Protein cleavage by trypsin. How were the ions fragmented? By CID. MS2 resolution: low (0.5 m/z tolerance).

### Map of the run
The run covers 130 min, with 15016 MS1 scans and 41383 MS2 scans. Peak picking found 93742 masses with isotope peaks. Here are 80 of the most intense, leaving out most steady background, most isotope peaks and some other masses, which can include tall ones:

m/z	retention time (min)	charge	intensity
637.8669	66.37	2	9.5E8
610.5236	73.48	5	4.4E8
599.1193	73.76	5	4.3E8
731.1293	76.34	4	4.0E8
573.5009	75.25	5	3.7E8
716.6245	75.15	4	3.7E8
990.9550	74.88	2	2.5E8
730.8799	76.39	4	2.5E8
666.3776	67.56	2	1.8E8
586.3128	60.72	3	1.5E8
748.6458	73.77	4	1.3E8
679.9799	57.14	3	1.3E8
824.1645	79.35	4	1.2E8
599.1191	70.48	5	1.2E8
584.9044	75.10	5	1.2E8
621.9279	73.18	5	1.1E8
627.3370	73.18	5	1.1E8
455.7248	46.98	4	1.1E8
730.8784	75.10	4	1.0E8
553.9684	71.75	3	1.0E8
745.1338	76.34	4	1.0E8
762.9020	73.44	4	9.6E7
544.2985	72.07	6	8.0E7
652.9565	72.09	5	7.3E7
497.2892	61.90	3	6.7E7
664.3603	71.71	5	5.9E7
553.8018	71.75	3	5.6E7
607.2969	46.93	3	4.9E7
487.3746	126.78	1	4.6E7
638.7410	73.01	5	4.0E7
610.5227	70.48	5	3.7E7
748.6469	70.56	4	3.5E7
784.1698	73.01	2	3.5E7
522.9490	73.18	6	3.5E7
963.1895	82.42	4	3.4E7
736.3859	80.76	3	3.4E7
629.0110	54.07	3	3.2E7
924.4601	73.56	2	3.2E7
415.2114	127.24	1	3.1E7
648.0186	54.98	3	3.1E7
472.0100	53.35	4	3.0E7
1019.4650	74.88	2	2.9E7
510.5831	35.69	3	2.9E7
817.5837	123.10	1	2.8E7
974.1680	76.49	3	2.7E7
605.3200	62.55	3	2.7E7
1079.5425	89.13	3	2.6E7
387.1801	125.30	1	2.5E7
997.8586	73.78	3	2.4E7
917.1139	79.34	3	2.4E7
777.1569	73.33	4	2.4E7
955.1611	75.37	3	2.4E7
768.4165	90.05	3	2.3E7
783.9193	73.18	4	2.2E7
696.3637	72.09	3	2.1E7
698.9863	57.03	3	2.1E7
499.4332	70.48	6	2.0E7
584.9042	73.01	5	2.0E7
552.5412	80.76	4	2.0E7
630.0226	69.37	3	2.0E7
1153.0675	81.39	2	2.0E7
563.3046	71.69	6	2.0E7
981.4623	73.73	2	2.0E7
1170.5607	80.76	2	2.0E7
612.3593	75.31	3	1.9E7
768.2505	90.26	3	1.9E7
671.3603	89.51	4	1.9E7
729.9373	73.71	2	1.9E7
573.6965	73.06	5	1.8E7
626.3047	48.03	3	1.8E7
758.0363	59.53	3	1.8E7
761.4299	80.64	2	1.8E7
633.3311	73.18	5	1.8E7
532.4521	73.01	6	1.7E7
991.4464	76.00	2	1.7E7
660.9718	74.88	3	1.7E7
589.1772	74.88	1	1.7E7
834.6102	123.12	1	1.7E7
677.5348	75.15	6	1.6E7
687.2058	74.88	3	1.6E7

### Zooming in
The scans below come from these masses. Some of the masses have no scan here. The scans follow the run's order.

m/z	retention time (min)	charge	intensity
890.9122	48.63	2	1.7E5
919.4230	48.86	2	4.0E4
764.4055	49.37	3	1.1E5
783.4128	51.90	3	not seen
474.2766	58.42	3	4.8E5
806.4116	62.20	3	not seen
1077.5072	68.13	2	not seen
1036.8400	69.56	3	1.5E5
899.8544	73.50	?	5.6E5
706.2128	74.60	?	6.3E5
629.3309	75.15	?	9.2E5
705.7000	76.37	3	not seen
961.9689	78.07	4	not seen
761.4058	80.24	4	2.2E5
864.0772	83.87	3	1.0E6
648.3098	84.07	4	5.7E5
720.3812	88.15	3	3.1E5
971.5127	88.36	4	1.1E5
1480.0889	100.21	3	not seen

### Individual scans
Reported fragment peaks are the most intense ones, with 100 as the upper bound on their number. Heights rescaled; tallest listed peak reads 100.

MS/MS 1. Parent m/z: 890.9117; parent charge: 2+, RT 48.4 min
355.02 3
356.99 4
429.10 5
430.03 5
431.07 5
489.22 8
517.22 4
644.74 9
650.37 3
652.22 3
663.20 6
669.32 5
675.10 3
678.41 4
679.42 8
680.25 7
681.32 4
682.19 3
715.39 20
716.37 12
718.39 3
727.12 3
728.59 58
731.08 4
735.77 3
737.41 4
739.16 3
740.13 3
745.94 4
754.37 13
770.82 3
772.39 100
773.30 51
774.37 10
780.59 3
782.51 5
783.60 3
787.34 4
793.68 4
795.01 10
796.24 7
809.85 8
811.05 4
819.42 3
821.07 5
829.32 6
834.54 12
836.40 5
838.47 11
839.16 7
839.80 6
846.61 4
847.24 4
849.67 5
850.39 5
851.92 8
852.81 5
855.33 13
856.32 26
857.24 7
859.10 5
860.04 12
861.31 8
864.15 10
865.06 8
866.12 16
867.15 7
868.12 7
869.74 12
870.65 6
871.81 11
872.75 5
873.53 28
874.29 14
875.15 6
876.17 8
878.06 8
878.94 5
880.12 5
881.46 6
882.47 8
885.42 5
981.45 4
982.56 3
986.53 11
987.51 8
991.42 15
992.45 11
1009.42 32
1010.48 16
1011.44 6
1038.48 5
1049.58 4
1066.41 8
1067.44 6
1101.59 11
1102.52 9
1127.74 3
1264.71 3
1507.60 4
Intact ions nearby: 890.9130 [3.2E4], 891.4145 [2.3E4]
Leading candidate: LC[Carbamidomethyl]QDYDTIGPEGGSLR
Match confidence: confident
Marked peaks: y7 = 715.39 | y8 = 772.39 | y9 = 885.42 | y10 = 986.53 | y11 = 1101.59 | y12 = 1264.71 | y15²⁺ = 834.54 | b4 = 517.22 | b8 = 1009.42 | b9 = 1066.41 | b5-NH3 = 663.20 | b8-H2O = 991.42 | a5 = 652.22 | a8 = 981.45 | a9 = 1038.48 | y8-H2O or y14²⁺ = 754.37 | y7 iso1 = 716.37 | y8 iso1 = 773.30 | y10 iso1 = 987.51 | b8 iso1 = 1010.48 | b9 iso1 = 1067.44 | y11 iso1 = 1102.52

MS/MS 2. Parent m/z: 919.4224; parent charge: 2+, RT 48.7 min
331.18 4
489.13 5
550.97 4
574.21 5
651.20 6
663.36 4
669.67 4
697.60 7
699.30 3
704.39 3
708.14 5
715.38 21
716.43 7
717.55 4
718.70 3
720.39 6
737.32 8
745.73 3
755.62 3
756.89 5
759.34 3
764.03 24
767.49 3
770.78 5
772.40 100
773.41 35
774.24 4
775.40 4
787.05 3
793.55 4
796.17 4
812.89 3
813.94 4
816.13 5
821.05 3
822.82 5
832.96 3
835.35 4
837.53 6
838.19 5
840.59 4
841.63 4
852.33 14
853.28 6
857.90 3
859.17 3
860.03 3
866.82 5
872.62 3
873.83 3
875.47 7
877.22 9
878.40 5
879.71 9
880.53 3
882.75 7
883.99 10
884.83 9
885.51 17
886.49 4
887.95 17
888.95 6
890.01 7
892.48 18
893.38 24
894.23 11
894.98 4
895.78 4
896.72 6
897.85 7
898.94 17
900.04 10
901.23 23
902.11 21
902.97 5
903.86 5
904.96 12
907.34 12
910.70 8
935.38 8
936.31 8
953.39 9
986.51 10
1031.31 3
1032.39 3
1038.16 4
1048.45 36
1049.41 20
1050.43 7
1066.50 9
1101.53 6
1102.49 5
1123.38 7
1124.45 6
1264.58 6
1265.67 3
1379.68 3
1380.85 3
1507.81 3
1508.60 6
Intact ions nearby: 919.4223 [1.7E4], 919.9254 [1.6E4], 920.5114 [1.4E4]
Relative to scan 1, this peptide measures about 57.02 Da heavier. Shared peaks include scan 1's y7, y8, y9, y10, y11 and y12. Shifted by that mass: that scan's b4 to 574.21, b8 to 1066.50.
Leading candidate: [Carbamidomethyl]-LC[Carbamidomethyl]QDYDTIGPEGGSLR
Match confidence: probable
Marked peaks: y7 = 715.38 | y8 = 772.40 | y9 = 885.51 | y10 = 986.51 | y11 = 1101.53 | y12 = 1264.58 | y13 = 1379.68 | y14 = 1507.81 | b2 = 331.18 | b4 = 574.21 | b5 = 737.32 | b6 = 852.33 | b7 = 953.39 | b8 = 1066.50 | b6-NH3 = 835.35 | b7-H2O = 935.38 | b7-NH3 = 936.31 | b8-H2O = 1048.45 | y7 iso1 = 716.43 | y8 iso1 = 773.41 | b6 iso1 = 853.28 | y9 iso1 = 886.49 | y11 iso1 = 1102.49 | y12 iso1 = 1265.67 | y13 iso1 = 1380.85

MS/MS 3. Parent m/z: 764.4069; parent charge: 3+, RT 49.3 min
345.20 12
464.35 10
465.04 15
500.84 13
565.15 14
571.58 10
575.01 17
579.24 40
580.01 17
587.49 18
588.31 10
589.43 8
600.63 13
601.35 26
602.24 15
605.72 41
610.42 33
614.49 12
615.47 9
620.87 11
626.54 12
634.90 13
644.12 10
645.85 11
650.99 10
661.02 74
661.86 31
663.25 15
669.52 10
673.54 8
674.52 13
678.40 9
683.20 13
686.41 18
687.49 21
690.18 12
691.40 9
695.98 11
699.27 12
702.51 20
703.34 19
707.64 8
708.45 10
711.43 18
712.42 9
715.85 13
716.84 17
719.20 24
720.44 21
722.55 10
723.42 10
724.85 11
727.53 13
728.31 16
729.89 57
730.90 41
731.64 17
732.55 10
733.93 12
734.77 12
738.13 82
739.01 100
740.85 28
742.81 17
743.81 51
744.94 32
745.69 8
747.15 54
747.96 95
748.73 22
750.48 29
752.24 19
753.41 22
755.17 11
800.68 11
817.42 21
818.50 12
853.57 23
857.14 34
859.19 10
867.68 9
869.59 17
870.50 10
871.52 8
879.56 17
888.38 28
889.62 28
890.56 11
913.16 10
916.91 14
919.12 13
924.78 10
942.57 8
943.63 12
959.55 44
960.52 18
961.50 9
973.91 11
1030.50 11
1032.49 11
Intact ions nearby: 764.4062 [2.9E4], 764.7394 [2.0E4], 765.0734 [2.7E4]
Leading candidate: C[Carbamidomethyl]ALVSRGDSGDTLAATQSLLKK
Match confidence: confident
Marked peaks: y7 = 817.42 | y9 = 959.55 | y11²⁺ = 587.49 | y13²⁺ = 673.54 | y18²⁺ = 924.78 | b3 = 345.20 | b12²⁺ = 610.42 | b14²⁺ = 702.51 | b15²⁺ = 738.13 | b6 or y20³⁺ = 687.49 | y7 iso1 = 818.50 | y9 iso1 = 960.52

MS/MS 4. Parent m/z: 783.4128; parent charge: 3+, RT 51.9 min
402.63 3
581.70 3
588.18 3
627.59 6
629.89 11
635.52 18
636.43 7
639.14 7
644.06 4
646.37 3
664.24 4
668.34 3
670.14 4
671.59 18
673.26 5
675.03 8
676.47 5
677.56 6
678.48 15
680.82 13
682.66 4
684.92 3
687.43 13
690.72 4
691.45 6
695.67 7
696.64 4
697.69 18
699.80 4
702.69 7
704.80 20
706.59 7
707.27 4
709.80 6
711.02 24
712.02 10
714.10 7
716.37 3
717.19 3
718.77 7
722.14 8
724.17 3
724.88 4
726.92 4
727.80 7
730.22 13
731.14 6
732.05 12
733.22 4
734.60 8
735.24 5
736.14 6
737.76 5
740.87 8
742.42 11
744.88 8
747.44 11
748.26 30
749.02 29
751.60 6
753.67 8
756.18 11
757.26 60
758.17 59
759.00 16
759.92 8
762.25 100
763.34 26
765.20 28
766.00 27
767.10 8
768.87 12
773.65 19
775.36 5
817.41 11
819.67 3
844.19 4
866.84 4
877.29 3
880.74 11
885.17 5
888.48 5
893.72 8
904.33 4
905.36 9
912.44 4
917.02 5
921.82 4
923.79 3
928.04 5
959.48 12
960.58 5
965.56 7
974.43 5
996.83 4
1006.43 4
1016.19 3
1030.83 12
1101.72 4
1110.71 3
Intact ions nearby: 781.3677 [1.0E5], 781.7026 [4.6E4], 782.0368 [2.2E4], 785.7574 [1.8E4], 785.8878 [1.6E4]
Leading candidate: [Carbamidomethyl]-C[Carbamidomethyl]ALVSRGDSGDTLAATQSLLKK
Match confidence: unlikely
Marked peaks: y9 = 959.48 | y20²⁺ = 1030.83 | b12-H2O²⁺ = 629.89 | b15-H2O²⁺ = 757.26 | b17²⁺ or y17²⁺ = 880.74 | y9 iso1 = 960.58

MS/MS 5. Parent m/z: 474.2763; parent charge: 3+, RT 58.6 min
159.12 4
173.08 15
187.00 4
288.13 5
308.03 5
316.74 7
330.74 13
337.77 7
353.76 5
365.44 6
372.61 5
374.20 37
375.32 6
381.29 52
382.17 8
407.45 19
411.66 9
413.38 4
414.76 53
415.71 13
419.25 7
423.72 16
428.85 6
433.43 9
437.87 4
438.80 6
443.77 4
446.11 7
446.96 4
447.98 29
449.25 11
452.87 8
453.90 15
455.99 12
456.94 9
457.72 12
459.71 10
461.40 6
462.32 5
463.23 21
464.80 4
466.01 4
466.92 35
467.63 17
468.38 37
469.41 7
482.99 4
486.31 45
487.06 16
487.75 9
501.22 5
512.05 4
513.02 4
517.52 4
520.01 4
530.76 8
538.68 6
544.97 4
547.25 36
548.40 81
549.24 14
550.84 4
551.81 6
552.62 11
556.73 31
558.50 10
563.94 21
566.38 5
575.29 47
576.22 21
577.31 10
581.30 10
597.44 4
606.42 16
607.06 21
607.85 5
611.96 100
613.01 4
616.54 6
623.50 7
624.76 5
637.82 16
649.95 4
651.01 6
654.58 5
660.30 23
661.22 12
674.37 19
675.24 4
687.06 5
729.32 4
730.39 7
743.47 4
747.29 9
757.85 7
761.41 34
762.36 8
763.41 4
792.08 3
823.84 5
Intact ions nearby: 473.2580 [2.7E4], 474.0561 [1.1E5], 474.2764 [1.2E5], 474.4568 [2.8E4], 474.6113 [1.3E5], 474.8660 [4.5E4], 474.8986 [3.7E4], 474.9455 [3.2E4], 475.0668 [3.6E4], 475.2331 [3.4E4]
Leading candidate: VKWIFSSVVDLK
Match confidence: possible
Marked peaks: y6 = 660.30 | y6²⁺ = 330.74 | y7 = 747.29 | y7²⁺ = 374.20 | y8²⁺ = 447.98 | b5 = 674.37 | b6 = 761.41 | b6²⁺ = 381.29 | b10²⁺ = 581.30 | b11²⁺ = 637.82 | parent-H2O³⁺ = 468.38 | imm(W) = 159.12 | y6 iso1 = 661.22 | b5 iso1 = 675.24 | b6 iso1 = 762.36

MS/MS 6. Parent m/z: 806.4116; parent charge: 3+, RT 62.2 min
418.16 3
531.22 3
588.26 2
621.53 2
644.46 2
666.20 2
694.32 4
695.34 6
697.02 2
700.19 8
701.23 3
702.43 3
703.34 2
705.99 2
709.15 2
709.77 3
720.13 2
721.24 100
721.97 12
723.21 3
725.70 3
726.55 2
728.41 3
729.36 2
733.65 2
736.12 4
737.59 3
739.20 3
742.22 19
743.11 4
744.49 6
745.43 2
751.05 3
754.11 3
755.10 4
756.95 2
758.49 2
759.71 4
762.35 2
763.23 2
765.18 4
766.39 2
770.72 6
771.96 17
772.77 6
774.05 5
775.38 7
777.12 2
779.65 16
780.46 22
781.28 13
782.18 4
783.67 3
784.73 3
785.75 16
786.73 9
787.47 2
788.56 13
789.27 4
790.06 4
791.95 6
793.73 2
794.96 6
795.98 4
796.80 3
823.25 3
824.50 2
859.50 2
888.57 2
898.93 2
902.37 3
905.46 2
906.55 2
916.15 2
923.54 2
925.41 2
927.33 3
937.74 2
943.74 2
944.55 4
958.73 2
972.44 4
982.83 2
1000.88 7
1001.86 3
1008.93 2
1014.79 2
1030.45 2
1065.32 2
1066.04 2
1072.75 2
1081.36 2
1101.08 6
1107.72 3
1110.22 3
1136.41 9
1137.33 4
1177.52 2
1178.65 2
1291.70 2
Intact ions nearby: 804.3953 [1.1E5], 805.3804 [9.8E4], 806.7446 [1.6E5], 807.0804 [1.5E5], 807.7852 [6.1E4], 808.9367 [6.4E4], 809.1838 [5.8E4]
Leading candidate: [Carbamidomethyl]-AKPKEADESLNFEEQILEAAK
Match confidence: possible
Marked peaks: y4 = 418.16 | y5 = 531.22 | y9 = 1030.45 | y11 = 1291.70 | y19³⁺ = 721.24 | b7-NH3 = 780.46 | b20²⁺ or y20-H2O²⁺ = 1136.41 | b7-NH3 iso1 = 781.28

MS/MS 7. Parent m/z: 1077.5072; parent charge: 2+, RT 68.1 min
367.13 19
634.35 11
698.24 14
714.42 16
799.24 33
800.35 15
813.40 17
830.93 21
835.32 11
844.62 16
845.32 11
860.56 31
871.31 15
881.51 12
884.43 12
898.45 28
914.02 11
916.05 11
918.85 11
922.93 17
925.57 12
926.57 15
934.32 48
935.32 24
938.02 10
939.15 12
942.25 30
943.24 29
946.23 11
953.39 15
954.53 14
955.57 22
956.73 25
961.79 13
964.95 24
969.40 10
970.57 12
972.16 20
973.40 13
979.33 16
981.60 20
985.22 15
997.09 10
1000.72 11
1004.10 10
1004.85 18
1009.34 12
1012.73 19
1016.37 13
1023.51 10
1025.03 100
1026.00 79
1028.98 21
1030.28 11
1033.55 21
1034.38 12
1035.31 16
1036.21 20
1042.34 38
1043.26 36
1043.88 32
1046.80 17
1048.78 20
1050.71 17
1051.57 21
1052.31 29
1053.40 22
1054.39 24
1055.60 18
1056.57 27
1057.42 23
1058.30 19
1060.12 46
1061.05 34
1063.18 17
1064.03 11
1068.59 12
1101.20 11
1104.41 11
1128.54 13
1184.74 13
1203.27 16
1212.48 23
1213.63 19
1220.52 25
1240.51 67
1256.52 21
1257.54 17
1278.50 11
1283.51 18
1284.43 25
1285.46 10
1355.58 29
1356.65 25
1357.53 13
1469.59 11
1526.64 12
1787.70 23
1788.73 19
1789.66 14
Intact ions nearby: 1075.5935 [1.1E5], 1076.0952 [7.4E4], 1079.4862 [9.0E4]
Leading candidate: RWLEEVEWQVTSEDYGK
Match confidence: confident
Marked peaks: y3 = 367.13 | y6 = 698.24 | y7 = 799.24 | y8 = 898.45 | y10 = 1212.48 | b5 = 714.42 | b6 = 813.40 | b7 = 942.25 | b8 = 1128.54 | b9 = 1256.52 | b10 = 1355.58 | b14 = 1787.70 | y9-NH3 = 1009.34 | b12-NH3 = 1526.64 | parent-H2O²⁺ = 1068.59 | y7 iso1 = 800.35 | y10 iso1 = 1213.63 | b9 iso1 = 1257.54 | b10 iso1 = 1356.65 | b14 iso1 = 1788.73

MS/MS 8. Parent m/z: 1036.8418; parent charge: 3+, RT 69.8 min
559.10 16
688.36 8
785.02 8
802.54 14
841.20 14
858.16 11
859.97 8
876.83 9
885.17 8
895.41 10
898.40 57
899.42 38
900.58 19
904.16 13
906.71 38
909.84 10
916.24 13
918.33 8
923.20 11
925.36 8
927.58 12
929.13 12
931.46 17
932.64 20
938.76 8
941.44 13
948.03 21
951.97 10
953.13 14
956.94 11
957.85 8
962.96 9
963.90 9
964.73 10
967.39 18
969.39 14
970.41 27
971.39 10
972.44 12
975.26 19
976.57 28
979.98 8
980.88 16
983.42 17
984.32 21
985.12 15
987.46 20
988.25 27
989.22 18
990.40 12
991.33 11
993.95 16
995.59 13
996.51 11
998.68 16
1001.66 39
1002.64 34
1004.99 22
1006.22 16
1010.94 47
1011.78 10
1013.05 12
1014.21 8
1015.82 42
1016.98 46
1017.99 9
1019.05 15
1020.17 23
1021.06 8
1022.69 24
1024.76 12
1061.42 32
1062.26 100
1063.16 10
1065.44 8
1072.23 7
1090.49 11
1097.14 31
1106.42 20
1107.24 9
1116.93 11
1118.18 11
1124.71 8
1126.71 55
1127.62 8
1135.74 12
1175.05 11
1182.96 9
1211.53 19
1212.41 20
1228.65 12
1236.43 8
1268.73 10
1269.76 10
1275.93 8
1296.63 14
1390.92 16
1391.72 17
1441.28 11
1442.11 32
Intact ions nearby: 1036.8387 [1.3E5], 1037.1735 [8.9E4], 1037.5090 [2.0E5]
Leading candidate: [Carbamidomethyl]-GLTDEDGLEPTIDKPLEDSQPLEMVGPR
Match confidence: possible
Lower-ranked matches: GLTD[Carbamidomethyl]EDGLEPTIDKPLEDSQPLEMVGPR (unlikely); GLTDE[Carbamidomethyl]DGLEPTIDKPLEDSQPLEMVGPR (unlikely)
The peaks do not settle the modification site.
Marked peaks (first sequence): y8 = 898.40 | y11 = 1228.65 | y18²⁺ = 1013.05 | y19²⁺ = 1061.42 | y21²⁺ = 1182.96 | y23²⁺ = 1268.73 | y26²⁺ = 1441.28 | b9 = 987.46 | b18²⁺ = 998.68 | b23²⁺ = 1275.93 | b9-H2O = 969.39 | b20-H2O²⁺ = 1097.14 | y25²⁺ or b25²⁺ = 1390.92 | y8 iso1 = 899.42

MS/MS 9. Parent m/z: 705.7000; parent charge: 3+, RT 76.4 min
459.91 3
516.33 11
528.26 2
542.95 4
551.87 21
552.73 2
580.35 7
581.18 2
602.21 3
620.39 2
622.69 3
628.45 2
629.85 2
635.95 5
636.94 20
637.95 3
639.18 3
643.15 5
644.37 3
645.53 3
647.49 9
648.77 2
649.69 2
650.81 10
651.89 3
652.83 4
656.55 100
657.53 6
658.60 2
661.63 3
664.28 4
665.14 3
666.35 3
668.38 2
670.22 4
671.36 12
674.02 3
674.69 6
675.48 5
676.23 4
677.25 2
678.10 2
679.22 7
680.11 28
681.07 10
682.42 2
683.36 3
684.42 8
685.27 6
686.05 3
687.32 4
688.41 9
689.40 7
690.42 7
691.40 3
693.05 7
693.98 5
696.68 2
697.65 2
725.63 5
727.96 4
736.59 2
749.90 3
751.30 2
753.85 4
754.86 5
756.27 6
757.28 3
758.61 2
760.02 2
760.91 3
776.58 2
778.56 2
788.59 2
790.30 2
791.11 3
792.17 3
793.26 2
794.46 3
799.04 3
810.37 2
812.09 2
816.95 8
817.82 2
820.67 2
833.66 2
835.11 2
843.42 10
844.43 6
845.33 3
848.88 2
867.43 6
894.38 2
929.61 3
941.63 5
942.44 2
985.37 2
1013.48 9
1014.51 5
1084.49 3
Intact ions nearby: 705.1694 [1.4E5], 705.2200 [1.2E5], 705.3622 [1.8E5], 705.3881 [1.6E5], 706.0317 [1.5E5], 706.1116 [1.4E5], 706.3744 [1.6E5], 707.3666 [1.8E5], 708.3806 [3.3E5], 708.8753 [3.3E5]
Leading candidate: LDHTHSLNIAGLSLDFFSK
Match confidence: confident
Marked peaks: y4 = 528.26 | y7 = 843.42 | y9 = 1013.48 | y12²⁺ = 656.55 | b9²⁺ = 516.33 | b10²⁺ = 551.87 | b12²⁺ = 636.94 | b13²⁺ = 680.11 | y12-H2O²⁺ = 647.49 | b13-H2O²⁺ = 671.36 | y7 iso1 = 844.43 | y9 iso1 = 1014.51

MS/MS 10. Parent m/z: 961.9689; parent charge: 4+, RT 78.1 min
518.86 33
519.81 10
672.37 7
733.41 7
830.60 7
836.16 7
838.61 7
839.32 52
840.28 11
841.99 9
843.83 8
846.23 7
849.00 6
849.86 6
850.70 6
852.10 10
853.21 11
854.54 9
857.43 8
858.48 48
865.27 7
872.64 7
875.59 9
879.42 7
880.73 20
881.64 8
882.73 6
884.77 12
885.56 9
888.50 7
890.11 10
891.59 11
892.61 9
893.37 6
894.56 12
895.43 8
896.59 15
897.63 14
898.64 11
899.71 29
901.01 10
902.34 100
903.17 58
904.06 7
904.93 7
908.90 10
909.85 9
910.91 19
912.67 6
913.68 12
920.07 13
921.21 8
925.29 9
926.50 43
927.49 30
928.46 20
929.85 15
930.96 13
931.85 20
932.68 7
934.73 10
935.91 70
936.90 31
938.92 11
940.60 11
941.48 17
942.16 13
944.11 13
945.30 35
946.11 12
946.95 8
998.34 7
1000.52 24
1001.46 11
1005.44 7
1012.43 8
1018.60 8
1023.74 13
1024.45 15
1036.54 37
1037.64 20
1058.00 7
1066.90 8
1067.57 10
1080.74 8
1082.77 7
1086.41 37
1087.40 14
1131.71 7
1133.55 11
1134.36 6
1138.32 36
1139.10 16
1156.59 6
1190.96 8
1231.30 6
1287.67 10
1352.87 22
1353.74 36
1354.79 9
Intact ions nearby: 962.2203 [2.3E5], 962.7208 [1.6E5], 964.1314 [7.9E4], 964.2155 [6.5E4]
Leading candidate: unidentified

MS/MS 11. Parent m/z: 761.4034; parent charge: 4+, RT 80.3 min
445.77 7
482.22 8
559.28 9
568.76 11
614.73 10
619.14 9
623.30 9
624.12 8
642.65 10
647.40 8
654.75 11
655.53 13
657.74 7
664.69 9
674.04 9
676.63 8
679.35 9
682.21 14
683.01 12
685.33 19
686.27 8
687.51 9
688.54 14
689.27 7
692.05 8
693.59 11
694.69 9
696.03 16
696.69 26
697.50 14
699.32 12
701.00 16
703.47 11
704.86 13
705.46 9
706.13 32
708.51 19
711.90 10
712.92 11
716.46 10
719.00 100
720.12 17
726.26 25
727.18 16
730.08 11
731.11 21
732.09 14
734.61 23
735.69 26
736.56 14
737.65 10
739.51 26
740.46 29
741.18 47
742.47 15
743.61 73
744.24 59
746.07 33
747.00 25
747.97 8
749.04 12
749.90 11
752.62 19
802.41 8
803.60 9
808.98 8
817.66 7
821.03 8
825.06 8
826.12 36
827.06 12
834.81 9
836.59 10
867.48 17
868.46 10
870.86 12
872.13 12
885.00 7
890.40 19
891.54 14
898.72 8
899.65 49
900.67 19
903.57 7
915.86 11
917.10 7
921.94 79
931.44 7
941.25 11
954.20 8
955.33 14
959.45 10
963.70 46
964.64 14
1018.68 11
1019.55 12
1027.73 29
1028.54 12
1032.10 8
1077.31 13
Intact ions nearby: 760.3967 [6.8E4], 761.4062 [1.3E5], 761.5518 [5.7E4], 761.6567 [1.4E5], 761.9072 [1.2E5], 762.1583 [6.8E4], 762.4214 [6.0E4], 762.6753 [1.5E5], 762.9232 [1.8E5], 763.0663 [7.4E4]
Leading candidate: ELHLLGVQVQQFQDVATRLQTAYAGEK
Match confidence: confident
Marked peaks: y7 = 739.51 | y8 = 867.48 | y15²⁺ = 826.12 | y16²⁺ = 899.65 | y17²⁺ = 963.70 | y18²⁺ = 1027.73 | y19²⁺ = 1077.31 | b8²⁺ = 445.77 | b16²⁺ = 903.57 | b17²⁺ = 954.20 | b18²⁺ = 1032.10 | y8 iso1 = 868.46

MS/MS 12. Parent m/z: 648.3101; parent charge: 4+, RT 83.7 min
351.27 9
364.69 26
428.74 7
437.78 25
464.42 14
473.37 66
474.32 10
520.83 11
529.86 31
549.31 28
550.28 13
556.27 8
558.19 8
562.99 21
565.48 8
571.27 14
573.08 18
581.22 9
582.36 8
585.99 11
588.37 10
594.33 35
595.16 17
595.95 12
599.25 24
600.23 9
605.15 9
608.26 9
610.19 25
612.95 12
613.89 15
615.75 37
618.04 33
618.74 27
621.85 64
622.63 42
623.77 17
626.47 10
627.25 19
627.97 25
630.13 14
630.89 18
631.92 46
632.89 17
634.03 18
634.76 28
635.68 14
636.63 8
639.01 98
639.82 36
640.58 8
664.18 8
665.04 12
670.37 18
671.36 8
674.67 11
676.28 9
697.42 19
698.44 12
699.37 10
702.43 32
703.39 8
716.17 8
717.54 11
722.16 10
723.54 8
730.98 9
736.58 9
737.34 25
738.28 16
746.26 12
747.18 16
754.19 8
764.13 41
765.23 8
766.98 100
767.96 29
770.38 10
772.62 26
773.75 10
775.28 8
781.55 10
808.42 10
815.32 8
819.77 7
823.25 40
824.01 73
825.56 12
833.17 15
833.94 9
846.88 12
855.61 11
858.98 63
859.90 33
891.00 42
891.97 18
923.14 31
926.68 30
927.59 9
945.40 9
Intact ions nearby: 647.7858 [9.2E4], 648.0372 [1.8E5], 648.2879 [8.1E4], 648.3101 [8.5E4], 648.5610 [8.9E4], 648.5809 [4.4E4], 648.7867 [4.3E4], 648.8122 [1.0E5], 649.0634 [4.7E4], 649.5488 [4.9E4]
Leading candidate: REDPTFQALEDFGTELIDSGH[Carbamidomethyl]R
Match confidence: possible
Lower-ranked matches: REDPTFQALEDFGTELID[Carbamidomethyl]SGHR (unlikely); REDPTFQALED[Carbamidomethyl]FGTELIDSGHR (unlikely)
The peaks do not settle the modification site.
Marked peaks (first sequence): y12²⁺ = 702.43 | y13²⁺ = 766.98 | y14²⁺ = 823.25 | y15²⁺ = 858.98 | y16²⁺ = 923.14 | y16³⁺ = 615.75 | b5 = 599.25 | b6 = 746.26 | b8 = 945.40 | b8²⁺ = 473.37 | b9²⁺ = 529.86 | b10²⁺ = 594.33 | b13²⁺ = 754.19 | y6-H2O = 723.54 | b5 iso1 = 600.23

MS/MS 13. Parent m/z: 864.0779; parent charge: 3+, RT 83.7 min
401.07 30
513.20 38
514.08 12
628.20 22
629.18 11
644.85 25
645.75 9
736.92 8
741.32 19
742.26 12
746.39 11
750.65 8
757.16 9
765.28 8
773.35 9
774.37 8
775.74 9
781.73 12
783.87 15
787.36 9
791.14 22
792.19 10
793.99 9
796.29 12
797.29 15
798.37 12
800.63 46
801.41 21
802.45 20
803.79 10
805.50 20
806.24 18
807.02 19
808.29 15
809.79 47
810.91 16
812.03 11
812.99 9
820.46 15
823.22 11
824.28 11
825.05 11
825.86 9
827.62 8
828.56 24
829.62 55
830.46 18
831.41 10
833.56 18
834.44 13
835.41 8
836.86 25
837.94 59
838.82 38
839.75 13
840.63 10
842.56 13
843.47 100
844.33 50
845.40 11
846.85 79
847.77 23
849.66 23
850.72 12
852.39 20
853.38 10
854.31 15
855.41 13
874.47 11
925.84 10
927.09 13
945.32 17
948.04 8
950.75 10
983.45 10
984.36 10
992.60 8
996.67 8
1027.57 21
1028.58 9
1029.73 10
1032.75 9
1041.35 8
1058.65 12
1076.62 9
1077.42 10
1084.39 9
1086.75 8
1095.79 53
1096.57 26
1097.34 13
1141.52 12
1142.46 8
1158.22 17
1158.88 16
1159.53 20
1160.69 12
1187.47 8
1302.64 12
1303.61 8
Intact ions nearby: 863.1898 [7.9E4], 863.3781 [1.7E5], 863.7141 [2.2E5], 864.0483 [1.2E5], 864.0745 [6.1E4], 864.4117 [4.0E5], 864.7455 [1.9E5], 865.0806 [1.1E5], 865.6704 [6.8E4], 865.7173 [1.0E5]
Leading candidate: REDPTFQALEDFGTELIDSGH[Carbamidomethyl]R
Match confidence: likely
Marked peaks: y4 = 513.20 | y5 = 628.20 | y6 = 741.32 | y7 = 854.31 | y8 = 983.45 | y9 = 1084.39 | y10 = 1141.52 | y11²⁺ = 644.85 | y17²⁺ = 996.67 | y19²⁺ = 1095.79 | b3 = 401.07 | b6 = 746.39 | b7 = 874.47 | b8 = 945.32 | b10 = 1187.47 | b11 = 1302.64 | b9-NH3 = 1041.35 | y4 iso1 = 514.08 | y5 iso1 = 629.18 | y6 iso1 = 742.26 | y10 iso1 = 1142.46 | b11 iso1 = 1303.61

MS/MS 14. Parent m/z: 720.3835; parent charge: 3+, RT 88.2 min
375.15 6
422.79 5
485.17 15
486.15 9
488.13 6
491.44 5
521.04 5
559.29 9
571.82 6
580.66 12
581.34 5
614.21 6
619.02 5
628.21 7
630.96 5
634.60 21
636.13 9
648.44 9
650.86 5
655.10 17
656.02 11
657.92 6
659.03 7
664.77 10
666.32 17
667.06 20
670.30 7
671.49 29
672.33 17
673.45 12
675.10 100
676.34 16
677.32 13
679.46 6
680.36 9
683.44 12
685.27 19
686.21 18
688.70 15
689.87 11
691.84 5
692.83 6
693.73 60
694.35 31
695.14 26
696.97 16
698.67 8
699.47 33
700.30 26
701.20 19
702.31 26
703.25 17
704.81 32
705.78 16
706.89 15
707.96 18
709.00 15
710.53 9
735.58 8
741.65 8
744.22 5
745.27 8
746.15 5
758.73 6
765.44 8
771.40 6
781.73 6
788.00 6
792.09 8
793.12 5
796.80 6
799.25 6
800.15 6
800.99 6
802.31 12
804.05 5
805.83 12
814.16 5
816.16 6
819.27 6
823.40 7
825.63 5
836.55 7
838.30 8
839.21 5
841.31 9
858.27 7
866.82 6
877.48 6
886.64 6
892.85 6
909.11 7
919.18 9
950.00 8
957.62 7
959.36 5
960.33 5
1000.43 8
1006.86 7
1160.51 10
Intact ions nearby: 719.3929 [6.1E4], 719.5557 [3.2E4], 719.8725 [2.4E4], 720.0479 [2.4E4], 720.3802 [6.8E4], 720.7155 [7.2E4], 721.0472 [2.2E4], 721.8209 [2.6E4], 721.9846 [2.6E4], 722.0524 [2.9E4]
Leading candidate: [Carbamidomethyl]-IEKELETVC[Carbamidomethyl]NDVLALLDK
Match confidence: possible
Lower-ranked matches: IEK[Carbamidomethyl]ELETVC[Carbamidomethyl]NDVLALLDK (unlikely); IEKE[Carbamidomethyl]LETVC[Carbamidomethyl]NDVLALLDK (unlikely); IE[Carbamidomethyl]KELETVC[Carbamidomethyl]NDVLALLDK (unlikely)
The peaks do not settle the modification site.
Marked peaks (first sequence): y3 = 375.15 | y5 = 559.29 | y8 = 886.64 | y9 = 1000.43 | y10 = 1160.51 | y14²⁺ = 802.31 | b5 = 670.30 | b13²⁺ = 800.99 | b14²⁺ = 836.55 | b9²⁺ or y10²⁺ = 580.66

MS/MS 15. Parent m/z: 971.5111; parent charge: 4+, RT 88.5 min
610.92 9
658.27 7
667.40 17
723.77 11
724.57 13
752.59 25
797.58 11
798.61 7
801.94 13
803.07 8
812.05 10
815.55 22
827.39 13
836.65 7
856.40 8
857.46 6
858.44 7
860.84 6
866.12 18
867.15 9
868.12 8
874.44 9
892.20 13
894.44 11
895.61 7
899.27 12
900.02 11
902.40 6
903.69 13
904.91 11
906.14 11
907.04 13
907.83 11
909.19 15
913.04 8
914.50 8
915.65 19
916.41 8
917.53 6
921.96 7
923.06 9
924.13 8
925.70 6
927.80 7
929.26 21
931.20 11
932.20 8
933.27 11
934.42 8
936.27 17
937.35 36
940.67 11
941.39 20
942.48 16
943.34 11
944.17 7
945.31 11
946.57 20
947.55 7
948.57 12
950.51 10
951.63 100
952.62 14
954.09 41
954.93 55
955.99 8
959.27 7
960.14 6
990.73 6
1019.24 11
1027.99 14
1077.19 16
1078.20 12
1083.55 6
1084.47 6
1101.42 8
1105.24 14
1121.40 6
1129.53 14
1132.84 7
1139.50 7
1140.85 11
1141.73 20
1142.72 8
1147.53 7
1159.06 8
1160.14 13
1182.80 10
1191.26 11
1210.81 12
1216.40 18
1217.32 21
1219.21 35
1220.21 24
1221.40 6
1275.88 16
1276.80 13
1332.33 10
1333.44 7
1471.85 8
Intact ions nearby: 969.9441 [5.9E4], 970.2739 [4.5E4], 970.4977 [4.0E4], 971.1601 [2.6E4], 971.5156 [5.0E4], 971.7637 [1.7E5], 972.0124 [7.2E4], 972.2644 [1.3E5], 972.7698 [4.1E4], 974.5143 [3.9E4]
Leading candidate: VHTAFERELHLLGVQVQQFQDVATRLQTAYAGEK
Match confidence: probable
Marked peaks: y19²⁺ = 1077.19 | y22²⁺ = 1219.21 | y23²⁺ = 1275.88 | y24²⁺ = 1332.33 | b9 = 1083.55 | b13²⁺ = 752.59 | b14²⁺ = 801.94 | b15²⁺ = 866.12 | b16²⁺ = 915.65 | b11²⁺ or b6-H2O = 667.40 | y17-H2O²⁺ or y17-NH3²⁺ = 954.93

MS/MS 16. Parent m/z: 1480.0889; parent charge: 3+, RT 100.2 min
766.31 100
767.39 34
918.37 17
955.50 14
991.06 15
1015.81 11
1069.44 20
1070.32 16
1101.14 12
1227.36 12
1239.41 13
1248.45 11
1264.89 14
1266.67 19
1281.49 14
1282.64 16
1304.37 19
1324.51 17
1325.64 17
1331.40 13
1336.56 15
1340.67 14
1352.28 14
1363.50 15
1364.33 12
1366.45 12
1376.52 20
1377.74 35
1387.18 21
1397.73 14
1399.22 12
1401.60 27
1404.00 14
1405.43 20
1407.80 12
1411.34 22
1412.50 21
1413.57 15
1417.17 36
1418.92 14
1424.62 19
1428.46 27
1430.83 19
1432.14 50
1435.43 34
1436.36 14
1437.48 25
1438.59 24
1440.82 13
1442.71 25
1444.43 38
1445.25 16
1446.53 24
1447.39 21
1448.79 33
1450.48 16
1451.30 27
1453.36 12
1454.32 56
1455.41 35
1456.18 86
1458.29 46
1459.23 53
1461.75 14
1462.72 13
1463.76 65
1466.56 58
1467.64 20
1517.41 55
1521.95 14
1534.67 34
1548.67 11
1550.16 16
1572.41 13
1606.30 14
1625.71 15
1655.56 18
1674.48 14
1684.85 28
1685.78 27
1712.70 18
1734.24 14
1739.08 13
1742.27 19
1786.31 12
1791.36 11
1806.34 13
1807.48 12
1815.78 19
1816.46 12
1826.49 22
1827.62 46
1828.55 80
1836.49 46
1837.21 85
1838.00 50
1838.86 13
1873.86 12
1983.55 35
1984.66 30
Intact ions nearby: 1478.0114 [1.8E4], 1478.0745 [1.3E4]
Leading candidate: THLYTLILNPDNSFEILVDQSVVNSGN[Deamidated]LLNDMTPPVNPSR
Match confidence: unlikely
Lower-ranked matches: THLYTLILNPDNSFEILVDQSVVNSGNLLNDMTPPVNPSR via the M+1 peak (unlikely); THLYTLILN[Deamidated]PDNSFEILVDQSVVNSGNLLNDMTPPVNPSR (unlikely); THLYTLILNPDNSFEILVDQSVVN[Deamidated]SGNLLNDMTPPVNPSR (unlikely)
Marked peaks (first sequence): y7 = 766.31 | y12 = 1340.67 | y15 = 1625.71 | y16 = 1712.70 | y26²⁺ = 1405.43 | y32²⁺ = 1742.27 | b8 = 955.50 | b9 = 1069.44 | b11 = 1281.49 | b28²⁺ = 1550.16 | b29²⁺ = 1606.30 | b32²⁺ = 1786.31 | b33²⁺ = 1837.21 | b36²⁺ = 1983.55 | b12-H2O = 1377.74 | y7 iso1 = 767.39 | b9 iso1 = 1070.32

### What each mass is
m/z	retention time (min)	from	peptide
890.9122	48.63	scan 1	LC[Carbamidomethyl]QDYDTIGPEGGSLR
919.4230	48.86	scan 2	[Carbamidomethyl]-LC[Carbamidomethyl]QDYDTIGPEGGSLR
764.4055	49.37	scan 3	C[Carbamidomethyl]ALVSRGDSGDTLAATQSLLKK
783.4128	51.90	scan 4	[Carbamidomethyl]-C[Carbamidomethyl]ALVSRGDSGDTLAATQSLLKK (only a guess)
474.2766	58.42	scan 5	VKWIFSSVVDLK (only a guess)
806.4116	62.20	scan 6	[Carbamidomethyl]-AKPKEADESLNFEEQILEAAK (uncertain)
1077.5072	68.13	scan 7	RWLEEVEWQVTSEDYGK
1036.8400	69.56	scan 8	[Carbamidomethyl]-GLTDEDGLEPTIDKPLEDSQPLEMVGPR (only a guess)
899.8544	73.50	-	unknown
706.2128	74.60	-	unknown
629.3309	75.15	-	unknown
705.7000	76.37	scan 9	LDHTHSLNIAGLSLDFFSK
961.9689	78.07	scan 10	unknown
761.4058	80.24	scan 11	ELHLLGVQVQQFQDVATRLQTAYAGEK
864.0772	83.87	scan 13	REDPTFQALEDFGTELIDSGH[Carbamidomethyl]R (uncertain)
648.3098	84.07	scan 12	REDPTFQALEDFGTELIDSGH[Carbamidomethyl]R (only a guess)
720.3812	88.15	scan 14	[Carbamidomethyl]-IEKELETVC[Carbamidomethyl]NDVLALLDK (only a guess)
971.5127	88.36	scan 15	VHTAFERELHLLGVQVQQFQDVATRLQTAYAGEK
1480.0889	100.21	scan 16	THLYTLILNPDNSFEILVDQSVVNSGN[Deamidated]LLNDMTPPVNPSR (only a guess)